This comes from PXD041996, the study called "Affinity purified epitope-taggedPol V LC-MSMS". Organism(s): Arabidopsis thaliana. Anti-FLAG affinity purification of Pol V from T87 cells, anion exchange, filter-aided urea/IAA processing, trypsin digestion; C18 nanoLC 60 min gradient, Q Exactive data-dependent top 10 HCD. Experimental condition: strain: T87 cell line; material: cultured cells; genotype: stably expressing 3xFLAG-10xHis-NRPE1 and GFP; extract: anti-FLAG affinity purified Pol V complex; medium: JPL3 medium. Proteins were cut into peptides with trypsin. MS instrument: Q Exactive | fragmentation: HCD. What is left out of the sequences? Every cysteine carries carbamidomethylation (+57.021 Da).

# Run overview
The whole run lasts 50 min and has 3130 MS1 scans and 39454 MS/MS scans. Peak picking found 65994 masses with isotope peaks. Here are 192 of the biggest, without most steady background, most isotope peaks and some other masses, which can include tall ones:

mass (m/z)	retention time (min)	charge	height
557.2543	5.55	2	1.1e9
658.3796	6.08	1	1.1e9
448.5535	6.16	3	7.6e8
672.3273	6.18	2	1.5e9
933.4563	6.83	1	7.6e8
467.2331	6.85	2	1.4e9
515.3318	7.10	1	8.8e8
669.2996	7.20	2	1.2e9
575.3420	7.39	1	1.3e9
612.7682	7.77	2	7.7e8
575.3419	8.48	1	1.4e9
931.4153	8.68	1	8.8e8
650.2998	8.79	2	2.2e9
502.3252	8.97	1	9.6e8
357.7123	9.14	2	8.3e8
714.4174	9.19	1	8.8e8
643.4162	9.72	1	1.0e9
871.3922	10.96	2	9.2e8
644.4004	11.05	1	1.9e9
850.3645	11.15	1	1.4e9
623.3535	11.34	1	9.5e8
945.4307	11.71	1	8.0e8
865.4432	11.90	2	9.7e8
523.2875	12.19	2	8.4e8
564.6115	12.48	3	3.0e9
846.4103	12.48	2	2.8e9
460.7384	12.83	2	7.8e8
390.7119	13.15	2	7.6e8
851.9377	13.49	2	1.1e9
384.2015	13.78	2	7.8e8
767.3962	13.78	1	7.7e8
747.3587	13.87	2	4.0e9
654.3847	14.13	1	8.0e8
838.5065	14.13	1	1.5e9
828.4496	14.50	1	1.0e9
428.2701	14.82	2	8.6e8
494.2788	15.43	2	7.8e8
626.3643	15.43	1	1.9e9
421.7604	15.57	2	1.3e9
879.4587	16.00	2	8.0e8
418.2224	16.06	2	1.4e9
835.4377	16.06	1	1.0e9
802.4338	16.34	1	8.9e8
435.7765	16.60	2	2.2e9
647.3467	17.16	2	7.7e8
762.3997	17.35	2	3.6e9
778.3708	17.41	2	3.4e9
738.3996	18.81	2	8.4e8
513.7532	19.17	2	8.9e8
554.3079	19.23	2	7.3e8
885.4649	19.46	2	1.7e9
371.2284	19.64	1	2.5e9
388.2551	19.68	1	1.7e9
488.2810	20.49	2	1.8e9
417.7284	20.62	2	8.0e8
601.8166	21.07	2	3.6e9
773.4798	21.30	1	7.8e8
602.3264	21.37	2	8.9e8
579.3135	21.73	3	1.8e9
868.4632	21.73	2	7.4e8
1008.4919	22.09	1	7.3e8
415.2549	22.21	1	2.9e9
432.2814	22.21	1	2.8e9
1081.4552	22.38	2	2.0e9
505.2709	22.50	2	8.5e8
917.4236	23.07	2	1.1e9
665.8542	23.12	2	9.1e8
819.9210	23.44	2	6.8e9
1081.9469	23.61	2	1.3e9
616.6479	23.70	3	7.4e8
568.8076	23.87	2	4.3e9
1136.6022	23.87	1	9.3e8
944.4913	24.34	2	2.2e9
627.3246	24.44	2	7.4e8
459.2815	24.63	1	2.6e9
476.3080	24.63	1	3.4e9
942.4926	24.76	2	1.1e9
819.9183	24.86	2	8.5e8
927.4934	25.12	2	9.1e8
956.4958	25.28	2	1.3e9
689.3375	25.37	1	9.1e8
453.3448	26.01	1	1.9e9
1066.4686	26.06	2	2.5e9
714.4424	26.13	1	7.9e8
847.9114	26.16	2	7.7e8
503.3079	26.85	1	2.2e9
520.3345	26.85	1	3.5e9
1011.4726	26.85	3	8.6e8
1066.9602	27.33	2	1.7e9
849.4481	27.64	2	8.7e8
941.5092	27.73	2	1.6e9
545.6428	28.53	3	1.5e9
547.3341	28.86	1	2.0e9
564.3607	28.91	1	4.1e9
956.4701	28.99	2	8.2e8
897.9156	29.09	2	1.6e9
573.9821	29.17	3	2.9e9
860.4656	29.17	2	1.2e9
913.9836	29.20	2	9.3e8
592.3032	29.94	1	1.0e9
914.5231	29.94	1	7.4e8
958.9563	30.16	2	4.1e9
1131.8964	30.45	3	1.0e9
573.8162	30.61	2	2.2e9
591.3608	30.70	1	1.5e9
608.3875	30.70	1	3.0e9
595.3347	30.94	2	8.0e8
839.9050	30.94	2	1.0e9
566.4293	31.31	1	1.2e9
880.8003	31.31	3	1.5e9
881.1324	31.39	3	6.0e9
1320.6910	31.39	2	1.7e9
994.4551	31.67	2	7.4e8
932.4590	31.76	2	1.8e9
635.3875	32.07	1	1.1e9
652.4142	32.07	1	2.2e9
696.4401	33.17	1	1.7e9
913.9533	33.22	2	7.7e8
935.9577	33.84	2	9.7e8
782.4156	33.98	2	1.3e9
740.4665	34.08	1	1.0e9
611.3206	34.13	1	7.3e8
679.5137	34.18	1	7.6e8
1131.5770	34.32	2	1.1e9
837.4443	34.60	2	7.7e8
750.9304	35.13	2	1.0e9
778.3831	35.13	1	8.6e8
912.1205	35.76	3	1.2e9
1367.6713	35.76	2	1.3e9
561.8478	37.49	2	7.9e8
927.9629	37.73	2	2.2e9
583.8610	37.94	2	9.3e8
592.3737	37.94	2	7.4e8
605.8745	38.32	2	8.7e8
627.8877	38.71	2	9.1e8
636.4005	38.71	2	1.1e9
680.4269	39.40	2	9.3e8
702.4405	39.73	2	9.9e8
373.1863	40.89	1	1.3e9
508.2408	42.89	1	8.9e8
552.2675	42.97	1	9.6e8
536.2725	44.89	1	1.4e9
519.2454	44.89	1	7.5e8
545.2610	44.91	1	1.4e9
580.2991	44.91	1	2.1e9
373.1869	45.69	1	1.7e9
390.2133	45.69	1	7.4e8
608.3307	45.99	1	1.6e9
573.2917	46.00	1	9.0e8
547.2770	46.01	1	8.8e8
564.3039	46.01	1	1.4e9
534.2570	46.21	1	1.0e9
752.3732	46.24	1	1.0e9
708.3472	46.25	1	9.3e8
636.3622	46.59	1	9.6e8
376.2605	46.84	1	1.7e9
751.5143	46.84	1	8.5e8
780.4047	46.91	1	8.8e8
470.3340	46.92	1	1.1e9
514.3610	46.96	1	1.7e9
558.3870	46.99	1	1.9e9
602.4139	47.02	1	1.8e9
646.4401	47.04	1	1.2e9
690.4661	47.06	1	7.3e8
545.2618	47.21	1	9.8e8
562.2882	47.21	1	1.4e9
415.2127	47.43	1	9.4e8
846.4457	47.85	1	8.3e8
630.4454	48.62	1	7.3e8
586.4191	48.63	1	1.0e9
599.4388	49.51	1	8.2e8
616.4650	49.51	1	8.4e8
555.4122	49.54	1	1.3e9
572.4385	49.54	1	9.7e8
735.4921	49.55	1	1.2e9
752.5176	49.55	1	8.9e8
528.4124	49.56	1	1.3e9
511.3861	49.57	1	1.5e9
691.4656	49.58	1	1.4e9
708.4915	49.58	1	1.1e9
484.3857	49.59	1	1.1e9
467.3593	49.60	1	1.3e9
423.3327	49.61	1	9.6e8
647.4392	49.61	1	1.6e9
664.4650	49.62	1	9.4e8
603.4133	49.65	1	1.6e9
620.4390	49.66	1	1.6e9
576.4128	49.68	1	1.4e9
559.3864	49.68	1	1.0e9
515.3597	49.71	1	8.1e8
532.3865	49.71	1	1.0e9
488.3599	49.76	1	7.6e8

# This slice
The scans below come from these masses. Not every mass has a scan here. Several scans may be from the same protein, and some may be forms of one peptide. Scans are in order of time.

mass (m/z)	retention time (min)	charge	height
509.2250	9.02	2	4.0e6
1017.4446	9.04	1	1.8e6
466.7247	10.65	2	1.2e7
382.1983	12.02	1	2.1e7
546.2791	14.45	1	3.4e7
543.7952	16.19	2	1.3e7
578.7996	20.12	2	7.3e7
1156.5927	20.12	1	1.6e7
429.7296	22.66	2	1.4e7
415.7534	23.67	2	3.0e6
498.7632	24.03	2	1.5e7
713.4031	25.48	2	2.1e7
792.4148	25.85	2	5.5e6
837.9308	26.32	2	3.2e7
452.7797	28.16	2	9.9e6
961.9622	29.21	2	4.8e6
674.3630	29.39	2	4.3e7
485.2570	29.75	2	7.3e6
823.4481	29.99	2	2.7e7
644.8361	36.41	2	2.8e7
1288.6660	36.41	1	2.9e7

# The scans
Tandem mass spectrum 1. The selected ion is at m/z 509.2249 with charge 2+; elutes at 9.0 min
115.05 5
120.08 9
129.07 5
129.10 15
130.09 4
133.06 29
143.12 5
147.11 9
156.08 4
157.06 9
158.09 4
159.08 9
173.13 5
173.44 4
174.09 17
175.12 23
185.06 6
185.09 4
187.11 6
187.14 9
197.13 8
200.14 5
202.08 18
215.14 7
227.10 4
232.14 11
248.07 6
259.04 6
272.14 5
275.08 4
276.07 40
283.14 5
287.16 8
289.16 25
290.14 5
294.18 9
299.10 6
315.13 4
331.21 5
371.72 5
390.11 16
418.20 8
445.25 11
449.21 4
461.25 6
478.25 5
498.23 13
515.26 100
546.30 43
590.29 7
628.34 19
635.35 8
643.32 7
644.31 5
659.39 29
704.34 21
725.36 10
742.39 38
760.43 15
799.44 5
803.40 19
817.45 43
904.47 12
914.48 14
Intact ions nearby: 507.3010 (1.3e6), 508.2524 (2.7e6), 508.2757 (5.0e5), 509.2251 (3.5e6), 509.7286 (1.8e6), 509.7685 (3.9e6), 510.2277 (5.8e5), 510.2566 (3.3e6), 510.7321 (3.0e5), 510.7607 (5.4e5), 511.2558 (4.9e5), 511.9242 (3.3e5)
Fragment ions: y1 at 175.12 | y2 at 289.16 | y3 at 418.20 | y4 at 515.26 | y5 at 628.34 | y6 at 742.39 | b2 at 276.07 | b3 at 390.11 | y1-NH3 at 158.09 | y2-NH3 at 272.14 | y4-NH3 at 498.23 | y6-NH3 at 725.36 | a2 at 248.07
Rank 1: DCNLPENR
How sure: almost certain
Other candidates: none in contention
Protein: Cytochrome P450 98A3 (CYP98A3, O22203)

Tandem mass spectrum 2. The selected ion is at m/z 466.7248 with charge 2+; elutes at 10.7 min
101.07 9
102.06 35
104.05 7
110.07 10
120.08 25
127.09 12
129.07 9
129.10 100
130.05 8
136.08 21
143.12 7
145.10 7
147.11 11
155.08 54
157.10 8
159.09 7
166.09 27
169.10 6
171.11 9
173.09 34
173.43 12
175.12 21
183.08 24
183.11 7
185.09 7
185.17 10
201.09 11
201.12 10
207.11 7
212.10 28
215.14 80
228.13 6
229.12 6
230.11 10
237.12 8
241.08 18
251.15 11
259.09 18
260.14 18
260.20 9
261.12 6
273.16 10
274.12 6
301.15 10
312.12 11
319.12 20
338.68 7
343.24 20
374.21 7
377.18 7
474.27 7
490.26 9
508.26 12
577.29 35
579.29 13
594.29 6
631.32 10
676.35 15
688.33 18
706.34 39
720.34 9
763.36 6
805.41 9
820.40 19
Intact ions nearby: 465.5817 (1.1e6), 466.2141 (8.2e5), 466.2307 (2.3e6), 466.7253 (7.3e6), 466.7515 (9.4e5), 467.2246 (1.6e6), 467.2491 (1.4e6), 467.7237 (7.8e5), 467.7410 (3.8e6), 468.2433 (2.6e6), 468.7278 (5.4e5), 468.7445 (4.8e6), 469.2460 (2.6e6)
Fragment ions: y2 at 215.14 | y3 at 343.24 | y4 at 474.27 | b2 at 201.09 | b2-H2O at 183.08 | b3-H2O at 312.12 | a1 at 102.06 | a2 at 173.09 | immonium M at 104.05
Rank 1: EAEEMKPV
How sure: highly likely
Other candidates: none in contention
Protein: Bifunctional L-3-cyanoalanine synthase/cysteine synthase C1, mitochondrial (CYSC1, Q9S757)

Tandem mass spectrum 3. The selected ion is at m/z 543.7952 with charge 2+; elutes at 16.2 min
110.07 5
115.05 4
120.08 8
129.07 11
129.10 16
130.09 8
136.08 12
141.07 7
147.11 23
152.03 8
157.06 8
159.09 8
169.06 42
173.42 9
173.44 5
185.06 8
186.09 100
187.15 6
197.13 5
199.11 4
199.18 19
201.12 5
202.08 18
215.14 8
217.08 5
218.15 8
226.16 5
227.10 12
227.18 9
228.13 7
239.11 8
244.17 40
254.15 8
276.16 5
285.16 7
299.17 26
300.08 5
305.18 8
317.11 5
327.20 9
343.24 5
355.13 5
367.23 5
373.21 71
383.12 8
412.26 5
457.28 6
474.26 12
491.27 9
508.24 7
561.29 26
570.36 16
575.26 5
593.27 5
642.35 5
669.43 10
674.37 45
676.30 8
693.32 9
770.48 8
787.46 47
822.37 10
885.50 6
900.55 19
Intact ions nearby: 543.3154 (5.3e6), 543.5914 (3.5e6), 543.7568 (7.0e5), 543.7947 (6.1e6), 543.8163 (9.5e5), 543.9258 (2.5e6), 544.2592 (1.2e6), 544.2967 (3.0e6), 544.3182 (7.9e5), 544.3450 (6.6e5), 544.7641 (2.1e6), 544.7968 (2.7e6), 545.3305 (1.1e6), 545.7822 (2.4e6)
Fragment ions: y1 at 147.11 | y2 at 244.17 | y3 at 343.24 | y4 at 457.28 | y5 at 570.36 | y6 at 669.43 | y7 at 770.48 | y8 at 885.50 | b2 at 202.08 | b3 at 317.11 | y1-H2O at 129.10 | y1-NH3 at 130.09 | y2-H2O at 226.16 | b2-NH3 at 185.06 | b3-NH3 at 300.08
Rank 1: SNDTVLNVPK
How sure: almost certain
Other candidates: none in contention
Protein: DEAD-box ATP-dependent RNA helicase 13 (RH13, Q93Y39)
Looks chimeric with: GQIIISTPEK [z=2] - b2 at 186.09 | y2 at 276.16 | b3 at 299.17 | y3 at 373.21 | b4 at 412.26 | y4 at 474.26 | y5 at 561.29 | y6 at 674.37 | y7 at 787.46 | y8 at 900.55

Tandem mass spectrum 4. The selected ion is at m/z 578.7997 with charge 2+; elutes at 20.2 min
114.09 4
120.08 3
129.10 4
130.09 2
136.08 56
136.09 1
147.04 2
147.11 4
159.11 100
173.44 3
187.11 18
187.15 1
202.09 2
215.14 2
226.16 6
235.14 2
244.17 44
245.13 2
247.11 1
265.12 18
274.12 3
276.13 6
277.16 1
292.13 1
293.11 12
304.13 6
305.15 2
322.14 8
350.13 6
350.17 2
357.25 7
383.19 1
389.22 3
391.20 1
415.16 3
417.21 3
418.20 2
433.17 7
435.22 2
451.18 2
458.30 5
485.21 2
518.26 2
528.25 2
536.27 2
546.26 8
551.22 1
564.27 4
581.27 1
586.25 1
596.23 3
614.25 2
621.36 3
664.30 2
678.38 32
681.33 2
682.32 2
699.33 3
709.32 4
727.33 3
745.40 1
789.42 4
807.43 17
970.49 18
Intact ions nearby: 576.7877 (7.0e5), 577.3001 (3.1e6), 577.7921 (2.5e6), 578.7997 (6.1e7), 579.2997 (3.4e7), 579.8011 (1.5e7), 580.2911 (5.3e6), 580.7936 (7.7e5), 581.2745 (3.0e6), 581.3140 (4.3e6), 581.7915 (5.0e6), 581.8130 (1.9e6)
Fragment ions: y1 at 147.11 | y2 at 244.17 | y3 at 357.25 | y4 at 458.30 | y5 at 621.36 | y6 at 678.38 | y7 at 807.43 | y8 at 970.49 | b2 at 187.11 | b3 at 350.17 | y1-H2O at 129.10 | y1-NH3 at 130.09 | y2-H2O at 226.16 | y7-H2O at 789.42 | a2 at 159.11 | internal-TL-CO at 187.15 | internal-TL at 215.14 | internal-YT-H2O at 247.11 | internal-YT at 265.12 | internal-YE at 293.11 | internal-GYT-H2O at 304.13 | internal-GYT at 322.14 | internal-GYTL at 435.22 | immonium Y at 136.08
Rank 1: SVYEGYTLPK
How sure: almost certain
Other candidates: none in contention
Protein: Small ribosomal subunit protein eS26y (RPS26A, P49206) (or a close relative)

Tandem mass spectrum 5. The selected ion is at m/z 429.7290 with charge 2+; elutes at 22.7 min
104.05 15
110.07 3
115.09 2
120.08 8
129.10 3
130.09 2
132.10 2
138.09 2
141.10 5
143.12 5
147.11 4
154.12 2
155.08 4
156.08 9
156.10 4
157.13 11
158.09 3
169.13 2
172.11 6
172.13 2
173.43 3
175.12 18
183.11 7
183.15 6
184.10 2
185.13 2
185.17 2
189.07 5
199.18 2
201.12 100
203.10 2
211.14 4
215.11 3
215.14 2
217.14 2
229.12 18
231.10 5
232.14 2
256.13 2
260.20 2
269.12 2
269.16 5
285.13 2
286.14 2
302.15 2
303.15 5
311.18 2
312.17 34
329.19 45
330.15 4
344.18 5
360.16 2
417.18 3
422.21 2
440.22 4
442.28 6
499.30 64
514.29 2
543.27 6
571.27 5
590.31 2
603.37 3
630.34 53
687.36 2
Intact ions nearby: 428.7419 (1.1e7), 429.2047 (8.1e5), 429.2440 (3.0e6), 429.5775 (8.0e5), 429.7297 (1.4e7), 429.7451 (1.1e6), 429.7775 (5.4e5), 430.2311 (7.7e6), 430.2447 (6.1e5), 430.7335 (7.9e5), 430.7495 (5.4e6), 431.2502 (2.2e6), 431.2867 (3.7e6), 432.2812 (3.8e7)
Fragment ions: y1 at 175.12 | y2 at 232.14 | y3 at 329.19 | y4 at 442.28 | y5 at 499.30 | y6 at 630.34 | b2 at 229.12 | b3 at 360.16 | b4 at 417.18 | y1-NH3 at 158.09 | y2-NH3 at 215.11 | y3-H2O at 311.18 | y3-NH3 at 312.17 | a2 at 201.12 | internal-PG at 155.08 | internal-IP-CO at 183.15 | internal-MG at 189.07 | internal-IP at 211.14 | internal-LMG at 302.15 | immonium M at 104.05
Rank 1: DLMGIPGR
How sure: almost certain
Other candidates: none in contention
Protein: Small ribosomal subunit protein uS12m (RPS12, P92532)

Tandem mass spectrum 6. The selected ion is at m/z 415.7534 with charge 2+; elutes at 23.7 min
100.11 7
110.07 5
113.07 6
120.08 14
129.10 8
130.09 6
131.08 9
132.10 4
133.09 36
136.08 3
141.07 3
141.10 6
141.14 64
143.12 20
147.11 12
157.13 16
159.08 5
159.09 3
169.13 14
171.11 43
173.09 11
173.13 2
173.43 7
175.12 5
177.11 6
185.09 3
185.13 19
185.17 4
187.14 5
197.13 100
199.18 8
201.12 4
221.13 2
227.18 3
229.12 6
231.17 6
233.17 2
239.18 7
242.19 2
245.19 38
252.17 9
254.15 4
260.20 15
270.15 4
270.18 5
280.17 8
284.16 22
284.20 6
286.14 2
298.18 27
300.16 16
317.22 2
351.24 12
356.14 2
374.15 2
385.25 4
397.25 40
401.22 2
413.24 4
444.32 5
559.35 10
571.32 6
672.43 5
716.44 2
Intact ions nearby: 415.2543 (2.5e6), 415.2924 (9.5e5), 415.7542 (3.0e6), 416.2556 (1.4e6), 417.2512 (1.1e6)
Fragment ions: y1 at 147.11 | y2 at 260.20 | y4 at 444.32 | y5 at 559.35 | y6 at 672.43 | b2 at 159.08 | y1-H2O at 129.10 | y1-NH3 at 130.09 | y2-H2O at 242.19 | b2-H2O at 141.07 | b3-H2O at 254.15 | a2 at 131.08
Rank 1: GTLDAILK
How sure: highly likely
Other candidates: none in contention
Protein: Peroxisomal nicotinamide adenine dinucleotide carrier (PXN, O04200)

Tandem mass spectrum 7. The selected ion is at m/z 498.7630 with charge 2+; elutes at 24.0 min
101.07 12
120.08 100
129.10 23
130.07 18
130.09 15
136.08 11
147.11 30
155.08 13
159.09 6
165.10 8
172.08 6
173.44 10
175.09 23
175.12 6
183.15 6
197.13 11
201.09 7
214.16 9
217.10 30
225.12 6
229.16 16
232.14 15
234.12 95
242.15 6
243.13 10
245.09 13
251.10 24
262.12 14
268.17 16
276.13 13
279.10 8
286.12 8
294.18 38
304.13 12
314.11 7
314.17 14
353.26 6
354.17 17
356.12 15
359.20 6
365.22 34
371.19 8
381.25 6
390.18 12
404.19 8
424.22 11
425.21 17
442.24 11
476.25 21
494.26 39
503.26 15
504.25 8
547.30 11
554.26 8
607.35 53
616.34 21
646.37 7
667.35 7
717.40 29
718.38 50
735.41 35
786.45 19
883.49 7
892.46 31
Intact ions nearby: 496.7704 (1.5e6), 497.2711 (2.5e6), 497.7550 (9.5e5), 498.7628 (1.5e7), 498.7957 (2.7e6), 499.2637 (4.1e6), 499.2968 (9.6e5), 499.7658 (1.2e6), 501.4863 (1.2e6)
Fragment ions: y1 at 147.11 | y2 at 294.18 | y3 at 365.22 | y4 at 494.26 | y5 at 607.35 | y6 at 735.41 | b2 at 262.12 | b3 at 390.18 | b4 at 503.26 | y1-H2O at 129.10 | y1-NH3 at 130.09 | y4-H2O at 476.25 | y6-H2O at 717.40 | y6-NH3 at 718.38 | y6-H2O 2+ at 359.20 | b2-NH3 at 245.09 | a2 at 234.12 | internal-EA at 201.09 | internal-QI-CO at 214.16 | internal-IE-H2O at 225.12 | internal-QI at 242.15 | internal-IE at 243.13 | internal-FQ at 276.13 | internal-IEA at 314.17 | internal-QIE at 371.19 | immonium Q at 101.07 | immonium F at 120.08
Rank 1: NFQIEAFK
How sure: almost certain
Other candidates: none in contention
Protein: Cullin-3B (CUL3B, Q9C9L0) (or a close relative)
Looks chimeric with: LPGILVGDGR [z=2] - y1 at 175.12 | y2 at 232.14 | b3 at 268.17 | b4 at 381.25 | y4 at 404.19 | y6 at 616.34 | y8 at 786.45

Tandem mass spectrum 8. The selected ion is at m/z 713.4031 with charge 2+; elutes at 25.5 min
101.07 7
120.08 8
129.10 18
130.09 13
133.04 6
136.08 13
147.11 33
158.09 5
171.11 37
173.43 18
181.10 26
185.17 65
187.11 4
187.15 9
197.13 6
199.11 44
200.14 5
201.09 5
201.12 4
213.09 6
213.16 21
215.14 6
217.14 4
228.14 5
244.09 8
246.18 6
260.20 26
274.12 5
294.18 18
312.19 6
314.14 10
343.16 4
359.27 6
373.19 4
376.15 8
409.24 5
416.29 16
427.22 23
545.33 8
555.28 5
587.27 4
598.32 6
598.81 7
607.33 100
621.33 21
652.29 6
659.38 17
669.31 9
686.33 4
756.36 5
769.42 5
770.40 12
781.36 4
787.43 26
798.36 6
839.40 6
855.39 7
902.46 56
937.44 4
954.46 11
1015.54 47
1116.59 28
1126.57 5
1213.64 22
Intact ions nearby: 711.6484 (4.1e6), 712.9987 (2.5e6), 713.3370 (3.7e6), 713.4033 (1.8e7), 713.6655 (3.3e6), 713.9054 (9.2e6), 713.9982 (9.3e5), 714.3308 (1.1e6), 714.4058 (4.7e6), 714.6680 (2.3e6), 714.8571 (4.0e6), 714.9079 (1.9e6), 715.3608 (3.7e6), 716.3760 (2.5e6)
Fragment ions: y1 at 147.11 | y2 at 260.20 | y3 at 359.27 | y4 at 416.29 | y5 at 545.33 | y6 at 659.38 | y7 at 787.43 | y8 at 902.46 | y9 at 1015.54 | y10 at 1116.59 | y11 at 1213.64 | y11 2+ at 607.33 | b2 at 213.16 | y1-H2O at 129.10 | y1-NH3 at 130.09 | y7-H2O at 769.42 | y7-NH3 at 770.40 | y11-H2O 2+ at 598.32 | y11-NH3 2+ at 598.81 | a2 at 185.17 | internal-PT-CO at 171.11 | internal-PT-H2O at 181.10 | internal-TL-CO at 187.15 | internal-TL-H2O at 197.13 | internal-PT at 199.11 | internal-TL at 215.14 | internal-DQ at 244.09 | internal-LPT-H2O at 294.18 | internal-LPT at 312.19 | internal-PTLD at 427.22 | internal-PTLDQ at 555.28 | immonium Q at 101.07
Rank 1: VLPTLDQNEGVLK
How sure: almost certain
Other candidates: none in contention
Protein: Protein OSB4, chloroplastic (OSB4, Q9FYJ2)

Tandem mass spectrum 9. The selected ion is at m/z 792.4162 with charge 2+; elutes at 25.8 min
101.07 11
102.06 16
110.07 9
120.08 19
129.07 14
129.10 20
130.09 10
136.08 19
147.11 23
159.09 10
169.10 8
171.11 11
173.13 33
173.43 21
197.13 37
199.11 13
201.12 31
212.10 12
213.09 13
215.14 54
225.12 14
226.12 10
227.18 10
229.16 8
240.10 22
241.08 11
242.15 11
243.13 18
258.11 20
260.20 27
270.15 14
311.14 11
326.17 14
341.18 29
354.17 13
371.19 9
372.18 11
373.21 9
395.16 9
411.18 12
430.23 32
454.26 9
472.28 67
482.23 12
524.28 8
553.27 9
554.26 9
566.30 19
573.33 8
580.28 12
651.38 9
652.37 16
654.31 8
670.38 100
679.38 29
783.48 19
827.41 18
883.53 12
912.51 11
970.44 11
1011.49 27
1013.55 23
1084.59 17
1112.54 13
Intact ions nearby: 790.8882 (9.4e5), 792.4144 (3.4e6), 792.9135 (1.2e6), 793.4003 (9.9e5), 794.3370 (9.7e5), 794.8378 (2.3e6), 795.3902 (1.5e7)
Fragment ions: y1 at 147.11 | y2 at 260.20 | y4 at 472.28 | y5 at 573.33 | y6 at 670.38 | y8 at 912.51 | y9 at 1013.55 | y10 at 1084.59 | b2 at 243.13 | b3 at 372.18 | b9 at 1011.49 | b10 at 1112.54 | y1-H2O at 129.10 | y1-NH3 at 130.09 | y4-H2O at 454.26 | y6-H2O at 652.37 | b2-H2O at 225.12 | b3-H2O at 354.17 | b4-H2O at 482.23 | b5-H2O at 553.27 | b6-H2O at 654.31 | a1 at 102.06 | a2 at 215.14 | internal-PT-CO at 171.11 | internal-PT at 199.11 | internal-PD at 213.09 | internal-EQ-H2O at 240.10 | internal-EQ at 258.11 | internal-PDL at 326.17 | internal-IEQ at 371.19 | internal-PTPDL at 524.28 | immonium Q at 101.07
Rank 1: EIEQATEIPTPDLK
How sure: almost certain
Other candidates: none in contention
Protein: Cullin-3B (CUL3B, Q9C9L0)

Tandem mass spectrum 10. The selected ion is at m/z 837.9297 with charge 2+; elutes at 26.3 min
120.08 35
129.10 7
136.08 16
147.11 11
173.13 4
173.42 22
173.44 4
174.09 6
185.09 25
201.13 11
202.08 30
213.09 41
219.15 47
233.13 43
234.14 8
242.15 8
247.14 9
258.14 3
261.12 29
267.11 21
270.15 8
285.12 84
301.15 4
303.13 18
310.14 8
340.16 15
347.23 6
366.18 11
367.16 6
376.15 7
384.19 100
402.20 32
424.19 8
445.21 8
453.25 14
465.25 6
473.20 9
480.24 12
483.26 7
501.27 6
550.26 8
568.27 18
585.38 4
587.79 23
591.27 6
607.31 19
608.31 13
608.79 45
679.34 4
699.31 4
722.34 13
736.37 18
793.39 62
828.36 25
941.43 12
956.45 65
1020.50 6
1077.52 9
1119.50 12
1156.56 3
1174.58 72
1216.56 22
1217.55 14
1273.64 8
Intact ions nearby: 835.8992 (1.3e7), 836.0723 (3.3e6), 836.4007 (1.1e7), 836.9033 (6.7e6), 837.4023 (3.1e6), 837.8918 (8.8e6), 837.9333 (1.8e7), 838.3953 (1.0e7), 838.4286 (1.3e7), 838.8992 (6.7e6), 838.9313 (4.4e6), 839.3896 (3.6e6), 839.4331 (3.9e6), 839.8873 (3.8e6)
Fragment ions: y1 at 147.11 | y2 at 234.14 | y3 at 347.23 | y5 at 607.31 | y6 at 722.34 | y10 at 1020.50 | y11 at 1077.52 | y12 at 1174.58 | y12 2+ at 587.79 | y13 at 1273.64 | b2 at 202.08 | b3 at 303.13 | b4 at 402.20 | b5 at 501.27 | y1-H2O at 129.10 | y12-H2O at 1156.56 | b3-H2O at 285.12 | b4-H2O at 384.19 | b5-H2O at 483.26 | a2 at 174.09 | internal-GAI at 242.15 | internal-PGGGA at 340.16 | internal-PGGGAI at 453.25
Rank 1: NSTVVPGGGAIDMEISK
How sure: highly likely
Other candidates: none in contention
Protein: T-complex protein 1 subunit eta (CCT7, Q9SF16)

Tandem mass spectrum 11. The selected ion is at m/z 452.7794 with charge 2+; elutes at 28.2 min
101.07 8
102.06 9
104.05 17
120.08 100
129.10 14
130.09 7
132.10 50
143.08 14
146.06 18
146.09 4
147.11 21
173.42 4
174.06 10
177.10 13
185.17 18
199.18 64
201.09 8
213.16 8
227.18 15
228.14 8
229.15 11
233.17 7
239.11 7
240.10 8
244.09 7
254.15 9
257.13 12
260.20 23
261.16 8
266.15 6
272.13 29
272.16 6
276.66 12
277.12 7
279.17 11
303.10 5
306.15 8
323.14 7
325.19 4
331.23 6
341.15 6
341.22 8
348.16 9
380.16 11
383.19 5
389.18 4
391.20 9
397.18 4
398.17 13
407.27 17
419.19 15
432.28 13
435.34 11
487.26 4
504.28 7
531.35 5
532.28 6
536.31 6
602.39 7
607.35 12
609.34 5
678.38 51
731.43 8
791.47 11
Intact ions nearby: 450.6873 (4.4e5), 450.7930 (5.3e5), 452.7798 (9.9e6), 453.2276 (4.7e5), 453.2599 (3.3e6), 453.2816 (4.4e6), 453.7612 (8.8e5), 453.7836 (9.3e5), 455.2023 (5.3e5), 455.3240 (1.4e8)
Fragment ions: y1 at 147.11 | y2 at 260.20 | y3 at 407.27 | y4 at 536.31 | y5 at 607.35 | y6 at 678.38 | y7 at 791.47 | b2 at 227.18 | y1-H2O at 129.10 | y1-NH3 at 130.09 | a2 at 199.18 | internal-AAE at 272.13 | internal-AEF at 348.16 | immonium E at 102.06 | immonium F at 120.08
Rank 1: LLAAEFLK
How sure: almost certain
Other candidates: none in contention
Protein: T-complex protein 1 subunit eta (CCT7, Q9SF16)

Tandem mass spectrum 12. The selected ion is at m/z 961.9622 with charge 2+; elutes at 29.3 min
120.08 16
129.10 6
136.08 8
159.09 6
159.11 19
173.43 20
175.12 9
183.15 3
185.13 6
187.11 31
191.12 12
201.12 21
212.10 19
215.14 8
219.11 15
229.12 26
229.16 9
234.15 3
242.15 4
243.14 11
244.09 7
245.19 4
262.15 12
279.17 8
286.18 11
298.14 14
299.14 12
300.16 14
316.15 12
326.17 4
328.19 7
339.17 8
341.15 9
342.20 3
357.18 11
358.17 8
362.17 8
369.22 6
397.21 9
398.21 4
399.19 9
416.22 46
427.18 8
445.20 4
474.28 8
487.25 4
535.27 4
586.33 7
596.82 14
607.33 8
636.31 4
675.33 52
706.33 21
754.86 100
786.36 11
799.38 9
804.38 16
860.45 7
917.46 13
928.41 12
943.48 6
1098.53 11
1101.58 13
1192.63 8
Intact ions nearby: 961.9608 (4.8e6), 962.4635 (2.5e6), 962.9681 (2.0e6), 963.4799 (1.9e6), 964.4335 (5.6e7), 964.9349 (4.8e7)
Fragment ions: y2 at 234.15 | y6 at 675.33 | y7 at 804.38 | y8 at 917.46 | y10 at 1101.58 | b2 at 219.11 | y1-H2O at 129.10 | y7-H2O at 786.36 | a2 at 191.12 | immonium F at 120.08
Rank 1: AFADGCSIALIEPNETSK
How sure: highly likely
Other candidates: none in contention
Protein: DEAD-box ATP-dependent RNA helicase 13 (RH13, Q93Y39)

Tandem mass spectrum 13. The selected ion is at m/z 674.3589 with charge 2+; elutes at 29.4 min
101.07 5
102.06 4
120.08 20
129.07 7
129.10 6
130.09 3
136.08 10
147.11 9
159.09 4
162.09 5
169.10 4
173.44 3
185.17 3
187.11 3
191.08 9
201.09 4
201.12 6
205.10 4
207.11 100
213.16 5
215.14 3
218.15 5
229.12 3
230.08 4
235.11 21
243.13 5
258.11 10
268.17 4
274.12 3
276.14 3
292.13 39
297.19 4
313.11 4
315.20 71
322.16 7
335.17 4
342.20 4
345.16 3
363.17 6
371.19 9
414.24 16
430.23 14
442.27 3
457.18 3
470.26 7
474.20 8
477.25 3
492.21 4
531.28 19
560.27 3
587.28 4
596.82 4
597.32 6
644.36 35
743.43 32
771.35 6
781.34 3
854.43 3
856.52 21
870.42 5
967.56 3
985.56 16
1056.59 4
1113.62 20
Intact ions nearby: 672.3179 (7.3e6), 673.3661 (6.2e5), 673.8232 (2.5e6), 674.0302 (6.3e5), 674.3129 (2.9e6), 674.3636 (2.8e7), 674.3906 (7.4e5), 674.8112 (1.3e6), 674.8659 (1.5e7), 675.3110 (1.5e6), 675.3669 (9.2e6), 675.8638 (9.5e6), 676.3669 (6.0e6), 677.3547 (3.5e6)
Fragment ions: y1 at 147.11 | y2 at 218.15 | y3 at 315.20 | y4 at 430.23 | y5 at 531.28 | y6 at 644.36 | y7 at 743.43 | y8 at 856.52 | y9 at 985.56 | y10 at 1056.59 | y11 at 1113.62 | b2 at 235.11 | b3 at 292.13 | b4 at 363.17 | b5 at 492.21 | y1-H2O at 129.10 | y1-NH3 at 130.09 | y2-NH3 at 201.12 | y3-H2O at 297.19 | b3-H2O at 274.12 | b4-H2O at 345.16 | b5-H2O at 474.20 | b6-H2O at 587.28 | a2 at 207.11 | a4 at 335.17 | internal-GA-CO at 101.07 | internal-GA at 129.07 | internal-PA at 169.10 | internal-LV-CO at 185.17 | internal-AE at 201.09 | internal-FG at 205.10 | internal-LV at 213.16 | internal-LT at 215.14 | internal-EL at 243.13 | internal-GAE at 258.11 | internal-FGA at 276.14 | internal-ELV at 342.20 | internal-GAEL at 371.19 | immonium E at 102.06 | immonium F at 120.08
Rank 1: SFGAELVLTDPAK
How sure: highly likely
Other candidates: none in contention
Protein: Bifunctional L-3-cyanoalanine synthase/cysteine synthase C1, mitochondrial (CYSC1, Q9S757)

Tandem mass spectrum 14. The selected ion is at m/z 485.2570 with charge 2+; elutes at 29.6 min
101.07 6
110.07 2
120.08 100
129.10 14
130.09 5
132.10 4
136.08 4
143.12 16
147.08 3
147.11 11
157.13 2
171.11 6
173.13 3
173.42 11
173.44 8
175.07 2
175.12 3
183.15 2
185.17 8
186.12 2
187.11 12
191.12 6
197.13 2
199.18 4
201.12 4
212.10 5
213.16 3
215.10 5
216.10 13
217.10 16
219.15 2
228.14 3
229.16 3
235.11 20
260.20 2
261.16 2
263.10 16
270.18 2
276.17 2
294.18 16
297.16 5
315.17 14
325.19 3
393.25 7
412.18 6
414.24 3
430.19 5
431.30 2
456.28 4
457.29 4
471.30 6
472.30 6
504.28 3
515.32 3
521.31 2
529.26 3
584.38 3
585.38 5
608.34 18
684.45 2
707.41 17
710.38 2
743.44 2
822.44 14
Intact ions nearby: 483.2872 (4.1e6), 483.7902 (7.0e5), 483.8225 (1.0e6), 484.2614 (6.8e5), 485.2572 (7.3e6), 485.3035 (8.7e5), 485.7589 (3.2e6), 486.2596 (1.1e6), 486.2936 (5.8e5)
Fragment ions: y1 at 147.11 | y2 at 294.18 | y3 at 393.25 | y4 at 521.31 | y4 2+ at 261.16 | y5 at 608.34 | y6 at 707.41 | y7 at 822.44 | b2 at 263.10 | y1-H2O at 129.10 | y1-NH3 at 130.09 | y2-H2O at 276.17 | y4-NH3 at 504.28 | a2 at 235.11 | internal-VS at 187.11 | internal-DV at 215.10 | internal-SQ at 216.10 | internal-QV at 228.14 | internal-VSQ-H2O at 297.16 | internal-VSQ at 315.17 | internal-VSQV at 414.24 | internal-DVSQ at 430.19 | immonium Q at 101.07 | immonium F at 120.08
Rank 1: FDVSQVFK
How sure: almost certain
Other candidates: none in contention
Protein: HGL1 (AXX17_At3g25510, A0A178VA43)

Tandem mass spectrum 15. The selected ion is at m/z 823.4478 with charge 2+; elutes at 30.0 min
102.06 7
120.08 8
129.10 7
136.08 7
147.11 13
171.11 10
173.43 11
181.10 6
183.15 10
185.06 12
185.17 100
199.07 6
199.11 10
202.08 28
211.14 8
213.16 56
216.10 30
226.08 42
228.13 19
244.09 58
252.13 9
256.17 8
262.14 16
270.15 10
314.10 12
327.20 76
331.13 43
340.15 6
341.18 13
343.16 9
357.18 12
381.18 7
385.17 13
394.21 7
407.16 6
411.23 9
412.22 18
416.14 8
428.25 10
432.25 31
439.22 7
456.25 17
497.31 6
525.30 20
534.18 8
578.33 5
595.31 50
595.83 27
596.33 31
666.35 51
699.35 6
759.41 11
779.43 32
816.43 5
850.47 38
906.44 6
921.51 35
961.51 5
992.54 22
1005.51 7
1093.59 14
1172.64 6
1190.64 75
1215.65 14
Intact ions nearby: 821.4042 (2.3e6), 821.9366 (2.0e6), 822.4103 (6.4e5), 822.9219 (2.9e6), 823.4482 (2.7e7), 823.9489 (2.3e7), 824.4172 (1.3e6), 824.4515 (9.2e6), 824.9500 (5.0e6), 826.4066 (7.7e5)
Fragment ions: y1 at 147.11 | y2 at 262.14 | y4 at 432.25 | y5 at 595.31 | y6 at 666.35 | y7 at 779.43 | y8 at 850.47 | y9 at 921.51 | y1-H2O at 129.10 | y10-NH3 at 961.51 | internal-AAI at 256.17 | internal-AAIA at 327.20 | internal-INE at 357.18 | internal-EPTG at 385.17 | immonium E at 102.06 | immonium Y at 136.08
Rank 1: IINEPTGAAIAYGLDK
How sure: almost certain
Other candidates: none in contention
Protein: Heat shock 70 kDa protein BIP3 (BIP3, Q8H1B3)

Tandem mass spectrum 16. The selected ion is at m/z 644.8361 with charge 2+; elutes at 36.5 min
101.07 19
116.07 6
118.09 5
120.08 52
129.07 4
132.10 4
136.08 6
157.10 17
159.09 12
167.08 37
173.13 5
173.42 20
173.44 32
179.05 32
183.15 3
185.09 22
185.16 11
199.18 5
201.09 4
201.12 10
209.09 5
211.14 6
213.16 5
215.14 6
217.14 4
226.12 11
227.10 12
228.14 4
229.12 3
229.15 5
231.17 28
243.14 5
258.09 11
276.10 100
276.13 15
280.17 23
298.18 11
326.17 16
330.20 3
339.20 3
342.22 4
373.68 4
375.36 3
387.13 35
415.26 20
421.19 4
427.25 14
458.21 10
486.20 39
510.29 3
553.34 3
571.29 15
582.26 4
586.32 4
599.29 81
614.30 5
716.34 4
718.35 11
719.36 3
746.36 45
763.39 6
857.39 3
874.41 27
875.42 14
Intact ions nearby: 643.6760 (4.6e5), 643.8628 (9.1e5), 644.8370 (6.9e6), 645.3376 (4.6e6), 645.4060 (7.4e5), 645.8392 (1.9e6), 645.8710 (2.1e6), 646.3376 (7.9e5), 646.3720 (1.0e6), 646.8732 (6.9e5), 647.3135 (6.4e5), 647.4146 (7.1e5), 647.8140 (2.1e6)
Fragment ions: y1 at 118.09 | y2 at 231.17 | y4 at 415.26 | b2 at 258.09 | b3 at 387.13 | b4 at 486.20 | b5 at 599.29 | b6 at 746.36 | b7 at 874.41 | y2-H2O at 213.16 | b7-NH3 at 857.39 | a4 at 458.21 | a5 at 571.29 | internal-PSL-H2O at 280.17 | internal-PSL at 298.18 | internal-PEV at 326.17 | internal-PEVLF at 586.32 | immonium Q at 101.07 | immonium F at 120.08
Rank 1: CPEVLFQPSLV
How sure: almost certain
Other candidates: none in contention
Protein: Actin-11 (ACT11, P53496)

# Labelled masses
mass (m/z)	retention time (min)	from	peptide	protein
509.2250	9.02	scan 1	DCNLPENR	CYP98A3
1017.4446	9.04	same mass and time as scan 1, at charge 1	DCNLPENR	CYP98A3
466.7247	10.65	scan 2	EAEEMKPV	CYSC1
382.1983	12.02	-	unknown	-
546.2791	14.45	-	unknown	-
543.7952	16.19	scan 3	SNDTVLNVPK	RH13
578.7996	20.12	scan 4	SVYEGYTLPK	RPS26A (or a close relative)
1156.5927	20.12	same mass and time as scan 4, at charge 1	SVYEGYTLPK	RPS26A (or a close relative)
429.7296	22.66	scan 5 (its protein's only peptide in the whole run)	DLMGIPGR	RPS12 (rests on one peptide)
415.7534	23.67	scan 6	GTLDAILK	PXN
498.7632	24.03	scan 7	NFQIEAFK	CUL3B (or a close relative)
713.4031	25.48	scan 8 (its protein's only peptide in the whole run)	VLPTLDQNEGVLK	OSB4 (rests on one peptide)
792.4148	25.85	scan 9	EIEQATEIPTPDLK	CUL3B
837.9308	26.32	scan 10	NSTVVPGGGAIDMEISK	CCT7
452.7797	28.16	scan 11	LLAAEFLK	CCT7
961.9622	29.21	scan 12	AFADGCSIALIEPNETSK	RH13
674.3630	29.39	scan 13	SFGAELVLTDPAK	CYSC1
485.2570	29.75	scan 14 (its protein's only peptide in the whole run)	FDVSQVFK	HGL1 (A0A178VA43) (rests on one peptide)
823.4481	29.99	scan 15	IINEPTGAAIAYGLDK	BIP3
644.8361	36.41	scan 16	CPEVLFQPSLV	ACT11
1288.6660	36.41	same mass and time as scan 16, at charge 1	CPEVLFQPSLV	ACT11

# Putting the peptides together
- Scans 2 and 13: 2 peptides of Bifunctional L-3-cyanoalanine synthase/cysteine synthase C1, mitochondrial (CYSC1, Q9S757). These scans cover residues 155-167 and 358-365 of its 368 residues.
- Scans 3 and 12: 2 peptides of DEAD-box ATP-dependent RNA helicase 13 (RH13, Q93Y39). These scans cover residues 400-409 and 596-613 of its 826 residues.
- Scans 7 and 9: 2 peptides of Cullin-3B (CUL3B, Q9C9L0). These scans cover residues 8-15 and 581-594 of its 732 residues. 1 of the peptides could also come from a close relative.
- Scans 10 and 11: 2 peptides of T-complex protein 1 subunit eta (CCT7, Q9SF16). These scans cover residues 102-109 and 405-421 of its 557 residues.